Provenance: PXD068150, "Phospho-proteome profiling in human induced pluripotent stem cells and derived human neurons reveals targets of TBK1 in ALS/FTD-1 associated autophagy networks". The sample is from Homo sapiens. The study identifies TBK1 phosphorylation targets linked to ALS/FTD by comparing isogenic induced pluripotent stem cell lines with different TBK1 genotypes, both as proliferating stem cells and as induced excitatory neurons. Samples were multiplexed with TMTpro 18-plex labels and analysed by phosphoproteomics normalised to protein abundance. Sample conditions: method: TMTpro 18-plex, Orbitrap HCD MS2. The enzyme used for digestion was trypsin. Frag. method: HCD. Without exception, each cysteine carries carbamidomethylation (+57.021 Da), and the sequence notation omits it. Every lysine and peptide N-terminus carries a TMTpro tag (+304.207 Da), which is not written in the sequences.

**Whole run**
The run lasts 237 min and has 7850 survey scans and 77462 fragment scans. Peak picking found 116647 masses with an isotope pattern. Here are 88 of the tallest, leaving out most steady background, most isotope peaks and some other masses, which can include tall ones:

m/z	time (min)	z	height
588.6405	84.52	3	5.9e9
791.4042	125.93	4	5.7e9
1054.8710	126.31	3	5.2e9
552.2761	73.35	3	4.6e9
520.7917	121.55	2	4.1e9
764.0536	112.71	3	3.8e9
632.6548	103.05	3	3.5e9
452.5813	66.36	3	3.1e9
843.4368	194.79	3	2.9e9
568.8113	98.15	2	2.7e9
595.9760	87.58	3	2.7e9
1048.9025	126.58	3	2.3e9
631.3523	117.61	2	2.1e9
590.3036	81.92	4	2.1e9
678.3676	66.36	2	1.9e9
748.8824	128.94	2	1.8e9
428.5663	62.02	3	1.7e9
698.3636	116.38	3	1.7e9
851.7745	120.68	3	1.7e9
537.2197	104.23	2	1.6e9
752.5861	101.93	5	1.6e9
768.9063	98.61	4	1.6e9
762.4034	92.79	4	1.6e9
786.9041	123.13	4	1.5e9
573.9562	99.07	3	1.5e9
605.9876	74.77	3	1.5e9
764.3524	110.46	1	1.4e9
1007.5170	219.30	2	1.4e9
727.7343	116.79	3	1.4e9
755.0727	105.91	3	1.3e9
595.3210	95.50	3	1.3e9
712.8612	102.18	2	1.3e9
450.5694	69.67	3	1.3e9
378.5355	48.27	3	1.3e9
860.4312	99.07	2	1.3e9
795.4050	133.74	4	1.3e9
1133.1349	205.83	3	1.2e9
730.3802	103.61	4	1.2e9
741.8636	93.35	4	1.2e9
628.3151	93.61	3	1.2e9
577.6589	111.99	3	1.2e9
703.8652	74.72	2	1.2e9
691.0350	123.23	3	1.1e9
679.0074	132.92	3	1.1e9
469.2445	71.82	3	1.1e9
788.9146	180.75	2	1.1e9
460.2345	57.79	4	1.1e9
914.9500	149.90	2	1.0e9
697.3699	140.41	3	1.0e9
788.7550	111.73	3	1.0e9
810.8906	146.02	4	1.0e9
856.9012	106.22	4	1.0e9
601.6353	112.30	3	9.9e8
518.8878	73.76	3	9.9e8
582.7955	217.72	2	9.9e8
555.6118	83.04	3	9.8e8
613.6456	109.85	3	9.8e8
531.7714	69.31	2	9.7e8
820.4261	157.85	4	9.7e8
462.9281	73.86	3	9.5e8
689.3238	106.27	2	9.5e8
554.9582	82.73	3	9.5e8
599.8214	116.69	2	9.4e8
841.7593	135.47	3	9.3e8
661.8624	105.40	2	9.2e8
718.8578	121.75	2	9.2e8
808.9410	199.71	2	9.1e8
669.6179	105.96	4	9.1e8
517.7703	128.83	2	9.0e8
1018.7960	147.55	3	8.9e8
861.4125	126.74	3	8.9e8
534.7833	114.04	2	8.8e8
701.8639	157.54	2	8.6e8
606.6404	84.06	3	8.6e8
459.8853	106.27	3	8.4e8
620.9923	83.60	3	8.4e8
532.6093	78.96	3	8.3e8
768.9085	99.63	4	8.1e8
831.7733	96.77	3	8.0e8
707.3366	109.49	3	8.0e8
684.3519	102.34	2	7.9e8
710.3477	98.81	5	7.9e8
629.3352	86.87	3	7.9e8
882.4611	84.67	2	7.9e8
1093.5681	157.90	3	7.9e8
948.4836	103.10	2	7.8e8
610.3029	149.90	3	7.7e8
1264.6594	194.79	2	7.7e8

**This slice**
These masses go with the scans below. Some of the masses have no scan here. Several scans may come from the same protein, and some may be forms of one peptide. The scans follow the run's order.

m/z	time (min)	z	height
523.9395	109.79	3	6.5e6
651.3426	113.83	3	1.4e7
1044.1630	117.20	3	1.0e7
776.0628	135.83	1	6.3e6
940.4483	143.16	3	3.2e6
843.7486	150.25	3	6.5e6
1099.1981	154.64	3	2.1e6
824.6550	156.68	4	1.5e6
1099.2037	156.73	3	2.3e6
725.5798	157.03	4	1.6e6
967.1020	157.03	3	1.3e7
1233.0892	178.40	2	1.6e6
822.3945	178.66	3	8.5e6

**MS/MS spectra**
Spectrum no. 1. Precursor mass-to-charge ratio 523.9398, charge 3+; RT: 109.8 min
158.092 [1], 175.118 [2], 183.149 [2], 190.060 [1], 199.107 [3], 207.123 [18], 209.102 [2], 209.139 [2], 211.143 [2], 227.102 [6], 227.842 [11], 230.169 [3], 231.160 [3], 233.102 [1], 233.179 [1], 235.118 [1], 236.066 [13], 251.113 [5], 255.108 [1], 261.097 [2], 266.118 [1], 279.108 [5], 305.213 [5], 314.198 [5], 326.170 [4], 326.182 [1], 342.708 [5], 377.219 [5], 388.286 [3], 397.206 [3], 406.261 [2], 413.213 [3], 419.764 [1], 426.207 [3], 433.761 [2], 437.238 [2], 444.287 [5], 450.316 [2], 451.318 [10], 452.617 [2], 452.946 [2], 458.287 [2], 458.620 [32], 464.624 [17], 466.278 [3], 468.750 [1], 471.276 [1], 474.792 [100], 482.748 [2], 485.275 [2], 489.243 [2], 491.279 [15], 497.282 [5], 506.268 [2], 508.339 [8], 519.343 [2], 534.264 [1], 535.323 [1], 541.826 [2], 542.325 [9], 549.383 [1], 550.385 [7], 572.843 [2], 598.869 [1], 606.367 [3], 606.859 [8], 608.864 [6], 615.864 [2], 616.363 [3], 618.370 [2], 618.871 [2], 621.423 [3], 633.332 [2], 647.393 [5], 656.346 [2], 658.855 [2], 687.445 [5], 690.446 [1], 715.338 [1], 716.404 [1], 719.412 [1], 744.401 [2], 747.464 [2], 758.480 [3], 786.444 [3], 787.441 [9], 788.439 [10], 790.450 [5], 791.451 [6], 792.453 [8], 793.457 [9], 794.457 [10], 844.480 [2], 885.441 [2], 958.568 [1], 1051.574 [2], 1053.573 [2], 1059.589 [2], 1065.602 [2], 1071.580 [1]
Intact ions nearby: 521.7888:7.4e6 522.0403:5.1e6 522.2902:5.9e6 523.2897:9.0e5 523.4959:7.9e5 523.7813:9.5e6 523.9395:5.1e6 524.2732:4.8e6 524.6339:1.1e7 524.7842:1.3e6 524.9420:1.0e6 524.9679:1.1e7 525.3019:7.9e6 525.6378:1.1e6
First choice: RPS(+79.97)GS(+79.97)LGK (prob. 90%)
Protein: G-protein coupled receptor family C group 5 member B (GPRC5B, Q9NZH0)
Explained peaks: 491.279 prec-H3PO4+++, 451.318 y1+, 508.339 y2+, 314.198 b3-H3PO4++, 305.213 tag ion, 342.708 b4-H3PO4++, 426.207 b5-H3PO4++, 621.423 y3+, 231.160 b1++, 747.464 y5-H3PO4+, 482.748 b6-H3PO4++, 690.446 y4-H3PO4+

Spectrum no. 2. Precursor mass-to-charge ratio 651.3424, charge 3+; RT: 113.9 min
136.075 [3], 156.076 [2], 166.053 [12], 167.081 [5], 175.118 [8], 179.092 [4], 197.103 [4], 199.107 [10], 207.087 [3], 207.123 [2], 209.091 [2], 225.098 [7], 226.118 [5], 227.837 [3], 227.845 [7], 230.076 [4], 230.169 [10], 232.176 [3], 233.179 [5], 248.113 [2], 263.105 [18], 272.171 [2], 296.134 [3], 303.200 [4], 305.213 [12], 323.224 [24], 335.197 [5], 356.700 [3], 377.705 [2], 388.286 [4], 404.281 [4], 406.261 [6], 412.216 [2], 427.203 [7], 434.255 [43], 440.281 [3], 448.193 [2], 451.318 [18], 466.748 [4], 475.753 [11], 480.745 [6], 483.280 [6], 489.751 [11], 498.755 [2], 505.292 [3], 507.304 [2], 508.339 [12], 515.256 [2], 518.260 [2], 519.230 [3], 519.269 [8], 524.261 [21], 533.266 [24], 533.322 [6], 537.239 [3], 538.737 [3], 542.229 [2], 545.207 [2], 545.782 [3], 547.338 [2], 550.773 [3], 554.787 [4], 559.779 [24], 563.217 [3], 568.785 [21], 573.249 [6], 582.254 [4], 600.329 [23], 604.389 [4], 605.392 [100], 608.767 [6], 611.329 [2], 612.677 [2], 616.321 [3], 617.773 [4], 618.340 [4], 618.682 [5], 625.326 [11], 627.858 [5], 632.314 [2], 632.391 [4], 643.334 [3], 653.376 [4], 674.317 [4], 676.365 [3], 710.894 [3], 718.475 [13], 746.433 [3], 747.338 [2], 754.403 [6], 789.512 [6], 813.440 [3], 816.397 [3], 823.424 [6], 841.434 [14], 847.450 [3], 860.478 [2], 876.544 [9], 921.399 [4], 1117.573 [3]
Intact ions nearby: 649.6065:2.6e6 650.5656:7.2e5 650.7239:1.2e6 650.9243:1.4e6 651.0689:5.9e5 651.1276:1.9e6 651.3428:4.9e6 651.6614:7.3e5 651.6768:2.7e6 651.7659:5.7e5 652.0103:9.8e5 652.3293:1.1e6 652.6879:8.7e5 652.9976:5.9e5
First choice: EPS(+79.97)PGSHSALPGK (prob. 99%)
Protein: Centrosomal protein of 72 kDa (CEP72, Q9P209)
Explained peaks: 605.392 y3+, 434.255 b1+, 533.266 b8-H3PO4++, 600.329 b3-H3PO4+, 568.785 b9-H3PO4++, 451.318 y1+, 841.434 b6-H3PO4+, 718.475 y4+, 508.339 y2+, 305.213 tag ion, 625.326 b10-H3PO4++, 489.751 b7-H3PO4++, 876.544 y6+, 225.098 int SH, 789.512 y5+, 573.249 b8-H2O++, 608.767 b9-H2O++, 406.261 a1+, 754.403 b5-H3PO4+, 627.858 y10++, 618.682 prec-H3PO4+++, 303.200 y3++, 921.399 b6-H2O+, 617.773 b9++, 582.254 b8++, 197.103 int SH-CO, 674.317 b10++, 207.087 int SH-H2O, 537.239 int PGSHSA, 296.134 int HSA, 538.737 b7++, 710.894 y12-H3PO4++, 507.304 y7++

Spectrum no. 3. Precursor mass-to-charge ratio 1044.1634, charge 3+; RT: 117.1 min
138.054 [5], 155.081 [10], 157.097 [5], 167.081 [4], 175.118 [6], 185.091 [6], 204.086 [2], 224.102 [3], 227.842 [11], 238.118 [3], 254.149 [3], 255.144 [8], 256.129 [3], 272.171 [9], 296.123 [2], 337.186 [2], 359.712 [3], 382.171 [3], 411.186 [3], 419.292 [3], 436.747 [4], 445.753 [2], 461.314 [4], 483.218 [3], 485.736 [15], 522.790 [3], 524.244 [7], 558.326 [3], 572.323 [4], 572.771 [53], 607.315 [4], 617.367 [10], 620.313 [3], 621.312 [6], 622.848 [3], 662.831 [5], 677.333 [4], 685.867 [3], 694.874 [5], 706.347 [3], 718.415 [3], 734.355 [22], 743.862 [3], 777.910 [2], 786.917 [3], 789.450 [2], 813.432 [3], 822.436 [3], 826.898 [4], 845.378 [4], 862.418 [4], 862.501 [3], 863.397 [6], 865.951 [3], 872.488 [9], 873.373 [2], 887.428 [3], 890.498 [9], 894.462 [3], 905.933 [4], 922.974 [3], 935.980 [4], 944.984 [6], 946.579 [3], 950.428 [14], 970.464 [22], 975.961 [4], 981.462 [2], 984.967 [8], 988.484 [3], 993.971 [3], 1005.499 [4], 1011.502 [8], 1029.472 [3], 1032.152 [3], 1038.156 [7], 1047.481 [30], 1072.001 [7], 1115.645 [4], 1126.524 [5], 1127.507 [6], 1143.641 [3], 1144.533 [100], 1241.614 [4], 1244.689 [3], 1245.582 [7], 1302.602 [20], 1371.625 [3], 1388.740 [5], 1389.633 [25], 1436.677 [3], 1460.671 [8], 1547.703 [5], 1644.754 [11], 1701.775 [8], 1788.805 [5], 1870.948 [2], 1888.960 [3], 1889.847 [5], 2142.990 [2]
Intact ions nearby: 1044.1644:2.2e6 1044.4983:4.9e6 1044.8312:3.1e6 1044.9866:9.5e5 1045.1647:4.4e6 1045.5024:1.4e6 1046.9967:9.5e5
First choice: RSS(+79.97)TATPGVTSGPSASGTPPSEGGGGSFPR (prob. 55%) or RS(+79.97)STATPGVTSGPSASGTPPSEGGGGSFPR (prob. 40%) or RSST(+79.97)ATPGVTSGPSASGTPPSEGGGGSFPR (prob. 5%)
The peaks do not settle the modification site.
Protein: Ral guanine nucleotide dissociation stimulator-like 2 (RGL2, O15211)
Explained peaks for the first candidate: 1144.533 y12+, 572.771 y12++, 1047.481 y11+, 1389.633 y15+, 970.464 b6-H2O+, 734.355 y8+, 1302.602 y14+, 485.736 b6-H2O++, 950.428 y10+, 1644.754 y18+, 155.081 int PG, 617.367 b3-H3PO4+, 272.171 y2+, 890.498 b6-H3PO4+, 984.967 b18-H2O++, 255.144 y2-NH3+, 1701.775 y19+, 1011.502 prec-H3PO4+++, 1460.671 y16+, 524.244 y11++, 1038.156 prec-H2O+++, 1245.582 y13+, 1072.001 y24++, 1127.507 y12-NH3+, 863.397 y9+, 621.312 b9++, 185.091 int PS, 944.984 b18-H3PO4++, 175.118 y1+, 694.874 b12-H3PO4++, 1889.847 y21+, 157.097 int GV, 1547.703 y17+, 1788.805 y20+, 1388.740 b12-H3PO4+, 662.831 b10-H2O++, 1126.524 y12-H2O+, 461.314 b1+, 167.081 int PS-H2O, 862.418 b15-H2O++, 826.898 b14-H2O++, 1241.614 b9+, 905.933 b16-H2O++, 677.333 y7+, 572.323 b9-H3PO4++, 1371.625 y15-H2O+, 718.415 b4-H3PO4+, 411.186 int PPSE, 254.149 int PGV, 1143.641 b9-H3PO4+, 620.313 y6+, 887.428 b5+, 894.462 b17-H3PO4++, 1029.472 y11-H2O+, 1888.960 b18-H3PO4+, 359.712 b4-H3PO4++, 822.436 b15-H3PO4++, 706.347 b11-H2O++, 238.118 int TPG-H2O, 522.790 b8-H3PO4++, 786.917 b14-H3PO4++, 993.971 b18++, 743.862 b12++, 1244.689 b10-H3PO4+, 622.848 b10-H3PO4++, 865.951 b16-H3PO4++, 256.129 int TPG, 2142.990 y24+, 789.450 b5-H3PO4+, 445.753 b6-H3PO4++

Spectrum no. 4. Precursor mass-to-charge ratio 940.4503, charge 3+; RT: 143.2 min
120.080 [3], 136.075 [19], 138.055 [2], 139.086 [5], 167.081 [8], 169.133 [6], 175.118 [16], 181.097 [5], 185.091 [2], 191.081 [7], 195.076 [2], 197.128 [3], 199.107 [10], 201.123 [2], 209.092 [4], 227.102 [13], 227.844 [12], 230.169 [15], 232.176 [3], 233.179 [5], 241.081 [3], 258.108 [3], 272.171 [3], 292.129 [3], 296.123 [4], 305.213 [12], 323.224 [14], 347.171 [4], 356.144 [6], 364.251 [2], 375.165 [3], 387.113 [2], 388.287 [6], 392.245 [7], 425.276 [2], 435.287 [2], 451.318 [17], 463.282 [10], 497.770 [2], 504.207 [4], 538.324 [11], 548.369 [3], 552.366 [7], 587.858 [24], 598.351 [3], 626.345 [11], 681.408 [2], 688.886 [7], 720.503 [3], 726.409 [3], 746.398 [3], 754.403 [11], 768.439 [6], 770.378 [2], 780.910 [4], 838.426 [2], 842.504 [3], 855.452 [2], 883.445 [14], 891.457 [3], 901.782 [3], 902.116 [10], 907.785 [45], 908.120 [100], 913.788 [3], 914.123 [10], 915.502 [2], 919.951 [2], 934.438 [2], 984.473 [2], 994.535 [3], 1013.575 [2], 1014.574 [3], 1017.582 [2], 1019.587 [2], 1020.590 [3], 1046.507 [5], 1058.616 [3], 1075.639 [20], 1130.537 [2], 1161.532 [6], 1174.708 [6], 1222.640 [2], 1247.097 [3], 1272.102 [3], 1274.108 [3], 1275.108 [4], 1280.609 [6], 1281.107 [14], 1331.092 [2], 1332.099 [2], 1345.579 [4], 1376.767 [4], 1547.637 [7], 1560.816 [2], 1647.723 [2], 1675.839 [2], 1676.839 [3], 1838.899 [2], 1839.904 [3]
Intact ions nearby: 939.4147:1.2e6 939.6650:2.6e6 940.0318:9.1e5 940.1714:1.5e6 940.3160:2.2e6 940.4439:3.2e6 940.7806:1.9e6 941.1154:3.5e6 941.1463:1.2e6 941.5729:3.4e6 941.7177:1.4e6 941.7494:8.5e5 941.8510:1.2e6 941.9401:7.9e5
First choice: SAYQEYDS(+79.97)DSDVPEELKR (prob. 99%)
Protein: Syndetin (VPS50, Q96JG6)
Explained peaks: 908.120 prec-H3PO4+++ 13C, 907.785 prec-H3PO4+++, 587.858 y7++, 1075.639 y6+, 136.075 imm. Y, 175.118 y1+, 883.445 b5+, 305.213 tag ion, 754.403 b4+, 538.324 y6++, 626.345 b3+, 463.282 b2+, 1547.637 b11-H3PO4+, 392.245 b1+, 688.886 y9++, 1174.708 y7+, 1161.532 b7+, 356.144 int PEE, 1046.507 b6+, 1345.579 b9-H3PO4+, 780.910 y11-H3PO4++, 1376.767 y9+, 1058.616 y6-NH3+, 746.398 y10++, 598.351 a3+, 1274.108 b17-H3PO4++, 726.409 a4+, 1676.839 y12-H3PO4+ 13C, 1839.904 y13-H3PO4+ 13C, 720.503 y3+, 364.251 a1+, 934.438 prec-H2O+++, 425.276 y4++, 984.473 y14-H3PO4++, 1675.839 y12-H3PO4+, 1838.899 y13-H3PO4+, 838.426 y12-H3PO4++, 919.951 y13-H3PO4++, 1560.816 y11-H3PO4+, 435.287 a2+, 855.452 a5+

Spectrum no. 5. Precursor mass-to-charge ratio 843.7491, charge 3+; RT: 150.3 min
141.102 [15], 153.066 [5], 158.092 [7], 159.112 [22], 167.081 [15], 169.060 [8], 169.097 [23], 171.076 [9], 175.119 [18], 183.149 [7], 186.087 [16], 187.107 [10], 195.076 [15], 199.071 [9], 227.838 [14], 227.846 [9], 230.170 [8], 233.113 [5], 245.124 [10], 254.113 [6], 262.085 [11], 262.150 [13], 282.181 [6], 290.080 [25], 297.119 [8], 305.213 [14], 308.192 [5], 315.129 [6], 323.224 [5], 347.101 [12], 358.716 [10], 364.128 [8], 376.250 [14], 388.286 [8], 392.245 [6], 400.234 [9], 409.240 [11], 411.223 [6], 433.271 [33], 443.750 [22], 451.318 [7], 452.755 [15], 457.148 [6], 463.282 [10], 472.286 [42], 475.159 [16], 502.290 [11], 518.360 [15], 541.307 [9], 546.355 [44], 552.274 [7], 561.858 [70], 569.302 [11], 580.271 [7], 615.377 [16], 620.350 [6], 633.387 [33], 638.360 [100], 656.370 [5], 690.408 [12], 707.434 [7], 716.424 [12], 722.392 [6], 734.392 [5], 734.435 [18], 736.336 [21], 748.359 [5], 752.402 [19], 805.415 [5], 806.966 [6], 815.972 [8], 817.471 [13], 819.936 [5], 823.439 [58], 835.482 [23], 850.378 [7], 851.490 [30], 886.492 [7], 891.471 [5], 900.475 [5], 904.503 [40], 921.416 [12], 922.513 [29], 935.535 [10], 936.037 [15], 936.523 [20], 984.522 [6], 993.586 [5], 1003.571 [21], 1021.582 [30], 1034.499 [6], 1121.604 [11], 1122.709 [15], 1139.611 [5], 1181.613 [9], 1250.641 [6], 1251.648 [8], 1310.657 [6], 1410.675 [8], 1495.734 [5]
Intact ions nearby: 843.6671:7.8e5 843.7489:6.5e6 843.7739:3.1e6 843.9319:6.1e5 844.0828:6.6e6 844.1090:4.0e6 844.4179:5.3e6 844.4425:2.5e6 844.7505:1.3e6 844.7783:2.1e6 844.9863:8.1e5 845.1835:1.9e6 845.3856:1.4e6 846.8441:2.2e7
First choice: AGISTTSVCEGQIANPS(+79.97)PISR (prob. 99%)
Protein: Protein FAM222B (FAM222B, Q8WU58)
Explained peaks: 638.360 y6-H3PO4+, 823.439 y8-H3PO4+, 546.355 b3+, 472.286 y4+, 904.503 b7-H2O+, 433.271 b2+, 633.387 b4+, 1021.582 b8+, 922.513 b7+, 290.080 int CE, 835.482 b6+, 169.097 int SV-H2O, 159.112 int SV-CO, 1003.571 b8-H2O+, 736.336 y6+, 936.523 y9-H3PO4+, 752.402 y7-H3PO4+, 175.119 y1+, 734.435 b5+, 615.377 b4-H2O+, 475.159 int CEGQ, 186.087 int GQ, 518.360 a3+, 376.250 b1+, 305.213 tag ion, 817.471 b6-H2O+, 262.150 y2+, 921.416 y8+, 347.101 int CEG, 716.424 b5-H2O+, 262.085 int CE-CO, 1121.604 y11-H3PO4+, 187.107 int SV, 245.124 y2-NH3+, 1181.613 b9+, 541.307 y5-H3PO4+, 1410.675 y13-H3PO4+, 297.119 int EGQ-H2O, 1251.648 y12-H3PO4+ 13C, 158.092 y1-NH3+, 850.378 y7+, 315.129 int EGQ, 1250.641 y12-H3PO4+, 1034.499 y9+, 1310.657 b10+, 993.586 a8+, 1495.734 b12+

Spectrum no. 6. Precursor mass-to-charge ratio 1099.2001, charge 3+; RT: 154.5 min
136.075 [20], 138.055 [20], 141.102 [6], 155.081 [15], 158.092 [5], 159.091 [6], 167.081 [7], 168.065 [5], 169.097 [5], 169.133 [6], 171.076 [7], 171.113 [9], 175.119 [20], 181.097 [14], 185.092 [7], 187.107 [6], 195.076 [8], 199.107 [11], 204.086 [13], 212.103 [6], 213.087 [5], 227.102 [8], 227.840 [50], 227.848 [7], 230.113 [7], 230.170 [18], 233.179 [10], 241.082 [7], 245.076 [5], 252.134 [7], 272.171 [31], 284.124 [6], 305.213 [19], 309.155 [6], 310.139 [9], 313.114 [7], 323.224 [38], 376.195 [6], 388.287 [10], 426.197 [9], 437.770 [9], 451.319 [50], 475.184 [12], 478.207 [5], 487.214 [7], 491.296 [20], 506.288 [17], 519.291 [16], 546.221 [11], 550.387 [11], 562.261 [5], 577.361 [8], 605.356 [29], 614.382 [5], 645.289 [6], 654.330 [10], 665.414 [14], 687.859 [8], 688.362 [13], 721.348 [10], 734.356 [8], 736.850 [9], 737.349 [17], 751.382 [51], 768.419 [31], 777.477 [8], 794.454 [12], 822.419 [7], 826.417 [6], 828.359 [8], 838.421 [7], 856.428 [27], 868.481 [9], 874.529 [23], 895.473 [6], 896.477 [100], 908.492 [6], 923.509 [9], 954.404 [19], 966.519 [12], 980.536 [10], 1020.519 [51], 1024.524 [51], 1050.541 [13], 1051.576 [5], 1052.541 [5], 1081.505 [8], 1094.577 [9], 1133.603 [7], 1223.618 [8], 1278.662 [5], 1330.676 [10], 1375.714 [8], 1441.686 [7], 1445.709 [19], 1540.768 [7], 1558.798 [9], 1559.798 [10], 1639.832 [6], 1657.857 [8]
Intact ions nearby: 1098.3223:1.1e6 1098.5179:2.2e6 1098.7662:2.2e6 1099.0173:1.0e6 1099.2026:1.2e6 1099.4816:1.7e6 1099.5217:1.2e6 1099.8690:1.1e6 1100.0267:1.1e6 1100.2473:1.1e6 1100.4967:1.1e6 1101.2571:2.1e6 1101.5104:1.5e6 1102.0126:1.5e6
First choice: SNVYQPTEM(+15.99)AVVLN(+0.98)GGT(+79.97)IPTAPPSHTGR (prob. 90%)
Protein: G-protein coupled receptor family C group 5 member B (GPRC5B, Q9NZH0)
Explained peaks: 896.477 b5+, 1020.519 y10+, 751.382 y7+, 768.419 b4+, 605.356 b3+, 136.075 imm. Y, 175.119 y1+, 305.213 tag ion, 1445.709 y15-H3PO4+, 506.288 b2+, 475.184 int PTEM(+15.99), 546.221 int PTEM(+15.99)A, 654.330 y6+, 1330.676 y14-H3PO4+, 1559.798 y16-H3PO4+ 13C, 1094.577 b7+, 868.481 a5+, 1558.798 y16-H3PO4+, 577.361 a3+, 734.356 y7-NH3+, 1657.857 y17-H3PO4+, 1223.618 b8+, 1441.686 b10+, 822.419 y8+, 1540.768 b11+, 1133.603 y11+, 376.195 y7++, 1639.832 b12+, 645.289 int PTEM(+15.99)AV, 158.092 y1-NH3+

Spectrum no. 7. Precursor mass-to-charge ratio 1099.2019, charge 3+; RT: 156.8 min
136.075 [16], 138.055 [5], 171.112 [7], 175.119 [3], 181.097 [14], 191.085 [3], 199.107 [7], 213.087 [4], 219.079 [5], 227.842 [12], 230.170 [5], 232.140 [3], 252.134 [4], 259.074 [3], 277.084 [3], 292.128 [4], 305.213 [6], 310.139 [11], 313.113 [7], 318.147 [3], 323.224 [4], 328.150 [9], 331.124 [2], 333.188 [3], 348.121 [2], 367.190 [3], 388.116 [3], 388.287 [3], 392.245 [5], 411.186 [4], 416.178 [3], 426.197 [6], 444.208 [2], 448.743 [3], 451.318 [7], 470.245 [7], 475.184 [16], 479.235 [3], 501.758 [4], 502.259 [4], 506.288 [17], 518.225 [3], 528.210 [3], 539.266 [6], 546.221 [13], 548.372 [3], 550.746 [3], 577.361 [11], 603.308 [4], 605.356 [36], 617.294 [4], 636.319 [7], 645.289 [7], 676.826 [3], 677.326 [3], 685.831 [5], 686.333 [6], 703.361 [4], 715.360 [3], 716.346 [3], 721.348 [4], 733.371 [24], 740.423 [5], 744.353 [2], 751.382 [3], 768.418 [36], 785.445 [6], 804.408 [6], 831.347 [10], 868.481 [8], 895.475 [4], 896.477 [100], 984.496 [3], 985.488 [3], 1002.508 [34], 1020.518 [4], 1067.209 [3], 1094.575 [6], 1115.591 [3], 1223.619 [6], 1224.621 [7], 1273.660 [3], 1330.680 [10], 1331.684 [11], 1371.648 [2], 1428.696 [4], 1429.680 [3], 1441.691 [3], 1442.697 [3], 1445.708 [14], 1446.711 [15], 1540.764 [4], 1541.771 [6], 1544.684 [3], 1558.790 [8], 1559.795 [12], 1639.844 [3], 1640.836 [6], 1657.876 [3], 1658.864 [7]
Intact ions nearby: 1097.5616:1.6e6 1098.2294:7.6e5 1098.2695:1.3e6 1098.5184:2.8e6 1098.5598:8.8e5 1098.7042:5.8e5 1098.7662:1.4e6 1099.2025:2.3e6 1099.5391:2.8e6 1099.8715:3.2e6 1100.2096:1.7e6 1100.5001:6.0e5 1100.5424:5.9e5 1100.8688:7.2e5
The same precursor as scan 6, but 2 min later. A modification may sit on another residue here, which would move the fragments between the two sites. Recurring here: that scan's b3+, b4+, b5+, b7+, b8+, b10+, b11+ and y1+.
First choice: SNVYQPTEM(+15.99)AVVLN(+0.98)GGTIPTAPPS(+79.97)HTGR (prob. 90%)
Protein: G-protein coupled receptor family C group 5 member B (GPRC5B, Q9NZH0)
Explained peaks: 896.477 b5+, 768.418 b4+, 605.356 b3+, 1002.508 y10-H3PO4+, 733.371 y7-H3PO4+, 506.288 b2+, 136.075 imm. Y, 475.184 int PTEM(+15.99), 1446.711 y15-H3PO4+ 13C, 181.097 int PT-H2O, 1445.708 y15-H3PO4+, 546.221 int PTEM(+15.99)A, 1559.795 y16-H3PO4+ 13C, 577.361 a3+, 310.139 int PTE-H2O, 1331.684 y14-H3PO4+ 13C, 1330.680 y14-H3PO4+, 831.347 y7+, 328.150 int PTE, 1558.790 y16-H3PO4+, 868.481 a5+, 636.319 y6-H3PO4+, 645.289 int PTEM(+15.99)AV, 470.245 y4+, 1224.621 b8+ 13C, 199.107 int PT, 171.112 int AV, 1094.575 b7+, 804.408 y8-H3PO4+, 1223.619 b8+, 539.266 y5-H3PO4+, 305.213 tag ion, 1541.771 b11+ 13C, 392.245 b1+, 219.079 int M(+15.99)A, 740.423 a4+, 1540.764 b11+, 502.259 y10-H3PO4++ 13C, 292.128 int YQ, 501.758 y10-H3PO4++, 175.119 y1+, 259.074 int EM(+15.99)-H2O, 277.084 int EM(+15.99), 1442.697 b10+ 13C, 367.190 y7-H3PO4++, 333.188 y3+, 416.178 y7++, 1273.660 y13-H3PO4+, 232.140 y2+, 1115.591 y11-H3PO4+, 318.147 int M(+15.99)AV, 191.085 int M(+15.99)A-CO, 550.746 y10++, 1441.691 b10+, 1371.648 y13+, 331.124 int N(+0.98)GGT, 348.121 int EM(+15.99)A

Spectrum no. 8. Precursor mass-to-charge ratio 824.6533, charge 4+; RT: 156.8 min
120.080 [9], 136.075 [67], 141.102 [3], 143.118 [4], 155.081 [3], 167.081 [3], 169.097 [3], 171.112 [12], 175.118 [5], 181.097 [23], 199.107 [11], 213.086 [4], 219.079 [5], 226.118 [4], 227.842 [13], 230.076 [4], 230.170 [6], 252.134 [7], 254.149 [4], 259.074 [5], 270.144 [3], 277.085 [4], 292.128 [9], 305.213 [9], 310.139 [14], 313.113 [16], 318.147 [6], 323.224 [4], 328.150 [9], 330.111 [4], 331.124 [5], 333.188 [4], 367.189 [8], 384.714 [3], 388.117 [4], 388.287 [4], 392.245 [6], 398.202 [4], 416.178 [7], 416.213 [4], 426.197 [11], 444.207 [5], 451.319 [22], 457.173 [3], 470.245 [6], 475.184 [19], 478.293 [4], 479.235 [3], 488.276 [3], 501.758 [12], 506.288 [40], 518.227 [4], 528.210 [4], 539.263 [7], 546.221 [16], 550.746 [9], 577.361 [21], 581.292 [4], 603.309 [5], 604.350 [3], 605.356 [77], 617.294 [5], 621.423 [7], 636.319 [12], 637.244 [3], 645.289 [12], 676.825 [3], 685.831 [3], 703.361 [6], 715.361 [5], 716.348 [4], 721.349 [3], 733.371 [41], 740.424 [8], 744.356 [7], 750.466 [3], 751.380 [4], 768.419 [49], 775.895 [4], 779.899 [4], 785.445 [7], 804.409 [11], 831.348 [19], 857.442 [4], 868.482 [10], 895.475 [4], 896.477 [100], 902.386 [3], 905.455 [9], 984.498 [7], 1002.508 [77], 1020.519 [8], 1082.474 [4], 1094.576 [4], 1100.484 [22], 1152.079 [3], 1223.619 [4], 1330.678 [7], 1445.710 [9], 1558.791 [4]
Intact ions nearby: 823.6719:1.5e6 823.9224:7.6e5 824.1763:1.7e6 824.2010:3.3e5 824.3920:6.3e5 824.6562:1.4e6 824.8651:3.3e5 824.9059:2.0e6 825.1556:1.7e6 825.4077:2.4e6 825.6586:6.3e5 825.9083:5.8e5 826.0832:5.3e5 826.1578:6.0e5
Same neutral mass as scan 7, at another charge and at about the same time. Shared peaks include that scan's b7+, b8+, y1+, y3+, y4+, y7+, y7++ and y10++.
First choice: SNVYQPTEM(+15.99)AVVLN(+0.98)GGTIPTAPPS(+79.97)HTGR (prob. 90%)
Protein: G-protein coupled receptor family C group 5 member B (GPRC5B, Q9NZH0)
Explained peaks: 896.477 b5+, 1002.508 y10-H3PO4+, 605.356 b3+, 136.075 imm. Y, 768.419 b4+, 733.371 y7-H3PO4+, 506.288 b2+, 181.097 int PT-H2O, 1100.484 y10+, 577.361 a3+, 475.184 int PTEM(+15.99), 831.348 y7+, 546.221 int PTEM(+15.99)A, 310.139 int PTE-H2O, 645.289 int PTEM(+15.99)AV, 501.758 y10-H3PO4++, 171.112 int AV, 636.319 y6-H3PO4+, 199.107 int PT, 804.409 y8-H3PO4+, 868.482 a5+, 905.455 y9-H3PO4+, 1445.710 y15-H3PO4+, 550.746 y10++, 292.128 int YQ, 305.213 tag ion, 328.150 int PTE, 740.424 a4+, 367.189 y7-H3PO4++, 1330.678 y14-H3PO4+, 539.263 y5-H3PO4+, 416.178 y7++, 252.134 int PTA-H2O, 470.245 y4+, 318.147 int M(+15.99)AV, 392.245 b1+, 175.118 y1+, 219.079 int M(+15.99)A, 331.124 int N(+0.98)GGT, 259.074 int EM(+15.99)-H2O, 1223.619 b8+, 779.899 y16-H3PO4++, 1094.576 b7+, 1558.791 y16-H3PO4+, 478.293 a2+, 230.076 int N(+0.98)GG, 213.086 y5+++, 143.118 int AV-CO, 277.085 int EM(+15.99), 1082.474 y10-H2O+, 333.188 y3+, 226.118 int QP, 637.244 y5+, 270.144 int PTA, 902.386 y8+, 141.102 int AP-CO, 169.097 int AP, 488.276 b2-H2O+

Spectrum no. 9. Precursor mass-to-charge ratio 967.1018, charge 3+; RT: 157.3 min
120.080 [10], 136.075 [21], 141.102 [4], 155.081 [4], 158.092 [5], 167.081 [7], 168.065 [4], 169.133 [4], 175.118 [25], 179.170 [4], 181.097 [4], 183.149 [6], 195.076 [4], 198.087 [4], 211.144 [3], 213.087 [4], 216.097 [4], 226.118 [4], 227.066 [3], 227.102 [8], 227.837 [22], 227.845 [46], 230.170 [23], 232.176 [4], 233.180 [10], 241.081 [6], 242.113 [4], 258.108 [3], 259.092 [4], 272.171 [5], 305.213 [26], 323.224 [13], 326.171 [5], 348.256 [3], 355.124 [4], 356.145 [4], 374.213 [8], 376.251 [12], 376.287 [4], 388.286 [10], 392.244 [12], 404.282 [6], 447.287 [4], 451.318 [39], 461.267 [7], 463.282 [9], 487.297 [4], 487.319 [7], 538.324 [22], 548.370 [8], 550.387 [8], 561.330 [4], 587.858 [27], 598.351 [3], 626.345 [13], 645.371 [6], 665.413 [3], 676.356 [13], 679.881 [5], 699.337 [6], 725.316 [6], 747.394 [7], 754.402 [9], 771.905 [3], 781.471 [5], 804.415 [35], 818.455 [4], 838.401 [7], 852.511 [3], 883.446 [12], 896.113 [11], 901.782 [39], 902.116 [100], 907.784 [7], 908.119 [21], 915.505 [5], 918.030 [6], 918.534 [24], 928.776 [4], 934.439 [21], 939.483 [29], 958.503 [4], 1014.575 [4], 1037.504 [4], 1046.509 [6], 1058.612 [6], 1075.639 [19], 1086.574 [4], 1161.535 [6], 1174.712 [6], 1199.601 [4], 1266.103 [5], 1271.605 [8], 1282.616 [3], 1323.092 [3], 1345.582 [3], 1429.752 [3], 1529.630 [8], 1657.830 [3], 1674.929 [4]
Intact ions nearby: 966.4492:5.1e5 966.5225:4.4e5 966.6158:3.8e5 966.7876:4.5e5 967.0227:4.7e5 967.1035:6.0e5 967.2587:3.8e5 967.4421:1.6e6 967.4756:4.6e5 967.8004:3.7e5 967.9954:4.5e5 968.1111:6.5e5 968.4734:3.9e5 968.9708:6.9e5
Relative to scan 4, this peptide measures about 79.95 Da heavier. Recurring here: that scan's b5+, b6+, b7+, y1+, y6+, y6++, y7+ and y7++.
First choice: SAYQEYDS(+79.97)DS(+79.97)DVPEELKR (prob. 99%)
Protein: Syndetin (VPS50, Q96JG6)
Explained peaks: 587.858 y7++, 305.213 tag ion, 175.118 y1+, 538.324 y6++, 934.439 prec-H3PO4+++, 136.075 imm. Y, 1075.639 y6+, 626.345 b3+, 392.244 b1+, 883.446 b5+, 463.282 b2+, 754.402 b4+, 1161.535 b7+, 1046.509 b6+, 1174.712 y7+, 645.371 y8++, 1058.612 y6-NH3+, 679.881 y9-H3PO4++, 158.092 y1-NH3+, 326.171 int VPE, 356.145 int PEE, 598.351 a3+, 1345.582 b9-H3PO4+

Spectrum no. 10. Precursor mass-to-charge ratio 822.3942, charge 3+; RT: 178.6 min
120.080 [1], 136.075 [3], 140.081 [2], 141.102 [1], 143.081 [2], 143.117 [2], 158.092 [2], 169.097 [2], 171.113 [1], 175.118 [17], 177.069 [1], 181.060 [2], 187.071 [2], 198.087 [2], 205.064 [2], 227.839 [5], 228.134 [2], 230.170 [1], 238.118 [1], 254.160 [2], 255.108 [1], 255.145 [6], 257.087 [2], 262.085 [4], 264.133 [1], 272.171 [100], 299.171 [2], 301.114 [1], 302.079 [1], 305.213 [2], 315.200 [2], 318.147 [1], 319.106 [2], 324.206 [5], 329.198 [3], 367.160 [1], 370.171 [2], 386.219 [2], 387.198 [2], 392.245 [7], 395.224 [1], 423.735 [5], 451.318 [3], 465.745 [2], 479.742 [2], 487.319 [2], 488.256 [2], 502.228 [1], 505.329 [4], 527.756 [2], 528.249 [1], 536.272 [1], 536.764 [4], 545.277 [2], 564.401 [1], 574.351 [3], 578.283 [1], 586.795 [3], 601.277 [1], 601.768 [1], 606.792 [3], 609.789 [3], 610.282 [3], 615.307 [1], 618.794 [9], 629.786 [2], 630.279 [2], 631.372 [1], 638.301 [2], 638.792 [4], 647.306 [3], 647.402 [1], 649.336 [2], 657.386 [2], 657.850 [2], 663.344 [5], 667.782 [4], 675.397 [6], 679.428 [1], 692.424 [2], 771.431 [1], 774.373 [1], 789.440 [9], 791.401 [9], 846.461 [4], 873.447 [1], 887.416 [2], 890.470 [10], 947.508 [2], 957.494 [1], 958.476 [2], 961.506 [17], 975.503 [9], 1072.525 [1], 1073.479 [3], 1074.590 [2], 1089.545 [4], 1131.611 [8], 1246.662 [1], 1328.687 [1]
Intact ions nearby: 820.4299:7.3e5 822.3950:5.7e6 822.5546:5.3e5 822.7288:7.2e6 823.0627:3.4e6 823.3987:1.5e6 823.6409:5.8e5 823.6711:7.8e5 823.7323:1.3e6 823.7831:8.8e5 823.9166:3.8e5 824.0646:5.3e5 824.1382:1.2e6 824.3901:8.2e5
First choice: SLS(+79.97)TNGENM(+15.99)GLAVQYLDPR (prob. 80%) or SLST(+79.97)NGENM(+15.99)GLAVQYLDPR (prob. 15%)
The peaks do not settle the modification site.
Protein: Mitogen-activated protein kinase kinase kinase 3 (MAP3K3, Q99759)
Explained peaks for the first candidate: 272.171 y2+, 175.118 y1+, 961.506 y8+, 890.470 y7+, 789.440 b5-H3PO4+, 791.401 y6+, 975.503 b7-H3PO4+, 1131.611 y10+, 392.245 b1+, 255.145 y2-NH3+, 675.397 b4-H3PO4+, 663.344 y5+, 505.329 b2+, 846.461 b6-H3PO4+, 262.085 int NM(+15.99), 1089.545 b8-H3PO4+, 574.351 b3-H3PO4+, 136.075 imm. Y, 1073.479 b7+, 319.106 int NM(+15.99)G, 143.117 int GL-CO, 305.213 tag ion, 387.198 y3+, 887.416 b5+, 158.092 y1-NH3+, 205.064 int M(+15.99)G, 1074.590 y9+, 299.171 int AVQ, 228.134 int VQ, 487.319 b2-H2O+, 254.160 y2-H2O+, 370.171 y3-NH3+, 187.071 int GE, 318.147 int M(+15.99)GL, 301.114 int NGE, 171.113 int GL, 774.373 y6-NH3+, 1328.687 y12-CH4SO+, 177.069 int M(+15.99)G-CO, 873.447 y7-NH3+

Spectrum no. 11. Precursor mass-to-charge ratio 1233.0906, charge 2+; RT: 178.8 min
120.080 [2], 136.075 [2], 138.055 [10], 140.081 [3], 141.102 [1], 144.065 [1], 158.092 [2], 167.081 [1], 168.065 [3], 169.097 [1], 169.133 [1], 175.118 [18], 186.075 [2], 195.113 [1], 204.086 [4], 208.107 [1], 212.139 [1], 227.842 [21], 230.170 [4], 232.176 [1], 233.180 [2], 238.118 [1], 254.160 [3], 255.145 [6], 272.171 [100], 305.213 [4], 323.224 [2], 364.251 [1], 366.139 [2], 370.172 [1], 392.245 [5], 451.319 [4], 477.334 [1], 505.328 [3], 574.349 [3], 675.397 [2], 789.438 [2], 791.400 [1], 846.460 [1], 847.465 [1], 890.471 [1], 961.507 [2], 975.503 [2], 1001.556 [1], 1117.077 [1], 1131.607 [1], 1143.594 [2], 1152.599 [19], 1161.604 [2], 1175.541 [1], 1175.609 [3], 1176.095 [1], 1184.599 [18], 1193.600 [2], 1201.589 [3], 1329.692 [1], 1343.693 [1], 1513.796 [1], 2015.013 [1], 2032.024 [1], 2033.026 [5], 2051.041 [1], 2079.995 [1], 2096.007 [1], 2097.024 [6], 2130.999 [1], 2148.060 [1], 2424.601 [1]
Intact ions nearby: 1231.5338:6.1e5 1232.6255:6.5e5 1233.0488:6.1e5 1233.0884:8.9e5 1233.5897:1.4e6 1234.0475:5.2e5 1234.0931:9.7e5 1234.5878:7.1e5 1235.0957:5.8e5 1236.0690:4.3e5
First choice: SLS(+79.97)TNGENM(+15.99)GLAVQYLDPR (prob. 80%) or SLST(+79.97)NGENM(+15.99)GLAVQYLDPR (prob. 20%)
The peaks do not settle the modification site.
Protein: Mitogen-activated protein kinase kinase kinase 3 (MAP3K3, Q99759)
Explained peaks for the first candidate: 272.171 y2+, 175.118 y1+, 255.145 y2-NH3+, 392.245 b1+, 305.213 tag ion, 574.349 b3-H3PO4+, 254.160 y2-H2O+, 505.328 b2+, 789.438 b5-H3PO4+, 975.503 b7-H3PO4+, 136.075 imm. Y, 961.507 y8+, 158.092 y1-NH3+, 675.397 b4-H3PO4+, 370.172 y3-NH3+, 1131.607 y10+, 791.400 y6+, 2096.007 b17-H3PO4+, 477.334 a2+, 364.251 a1+, 847.465 b6-H3PO4+ 13C, 846.460 b6-H3PO4+, 890.471 y7+

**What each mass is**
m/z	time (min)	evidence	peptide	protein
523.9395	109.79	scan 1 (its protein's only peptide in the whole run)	RPS(+79.97)GS(+79.97)LGK	GPRC5B (rests on one peptide)
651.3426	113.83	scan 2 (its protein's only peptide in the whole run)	EPS(+79.97)PGSHSALPGK	CEP72 (rests on one peptide)
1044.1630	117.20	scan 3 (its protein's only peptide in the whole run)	RSS(+79.97)TATPGVTSGPSASGTPPSEGGGGSFPR (site uncertain)	RGL2 (rests on one peptide)
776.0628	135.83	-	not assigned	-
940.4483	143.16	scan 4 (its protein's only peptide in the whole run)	SAYQEYDS(+79.97)DSDVPEELKR	VPS50 (rests on one peptide)
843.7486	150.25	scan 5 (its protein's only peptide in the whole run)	AGISTTSVCEGQIANPS(+79.97)PISR	FAM222B (rests on one peptide)
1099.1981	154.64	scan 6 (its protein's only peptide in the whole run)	SNVYQPTEM(+15.99)AVVLN(+0.98)GGT(+79.97)IPTAPPSHTGR	GPRC5B (rests on one peptide)
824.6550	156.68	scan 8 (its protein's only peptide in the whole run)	SNVYQPTEM(+15.99)AVVLN(+0.98)GGTIPTAPPS(+79.97)HTGR	GPRC5B (rests on one peptide)
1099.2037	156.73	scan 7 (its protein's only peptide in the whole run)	SNVYQPTEM(+15.99)AVVLN(+0.98)GGTIPTAPPS(+79.97)HTGR	GPRC5B (rests on one peptide)
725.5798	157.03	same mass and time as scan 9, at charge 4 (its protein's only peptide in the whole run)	SAYQEYDS(+79.97)DS(+79.97)DVPEELKR	VPS50 (rests on one peptide)
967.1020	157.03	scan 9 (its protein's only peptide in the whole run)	SAYQEYDS(+79.97)DS(+79.97)DVPEELKR	VPS50 (rests on one peptide)
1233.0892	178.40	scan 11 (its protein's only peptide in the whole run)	SLS(+79.97)TNGENM(+15.99)GLAVQYLDPR (site uncertain)	MAP3K3 (rests on one peptide)
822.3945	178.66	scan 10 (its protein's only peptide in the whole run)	SLS(+79.97)TNGENM(+15.99)GLAVQYLDPR (site uncertain)	MAP3K3 (rests on one peptide)

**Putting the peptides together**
- Scans 1, 6, 7 and 8: 2 peptides of G-protein coupled receptor family C group 5 member B (GPRC5B, Q9NZH0). These scans cover residues 358-365 and 373-400 of its 403 residues.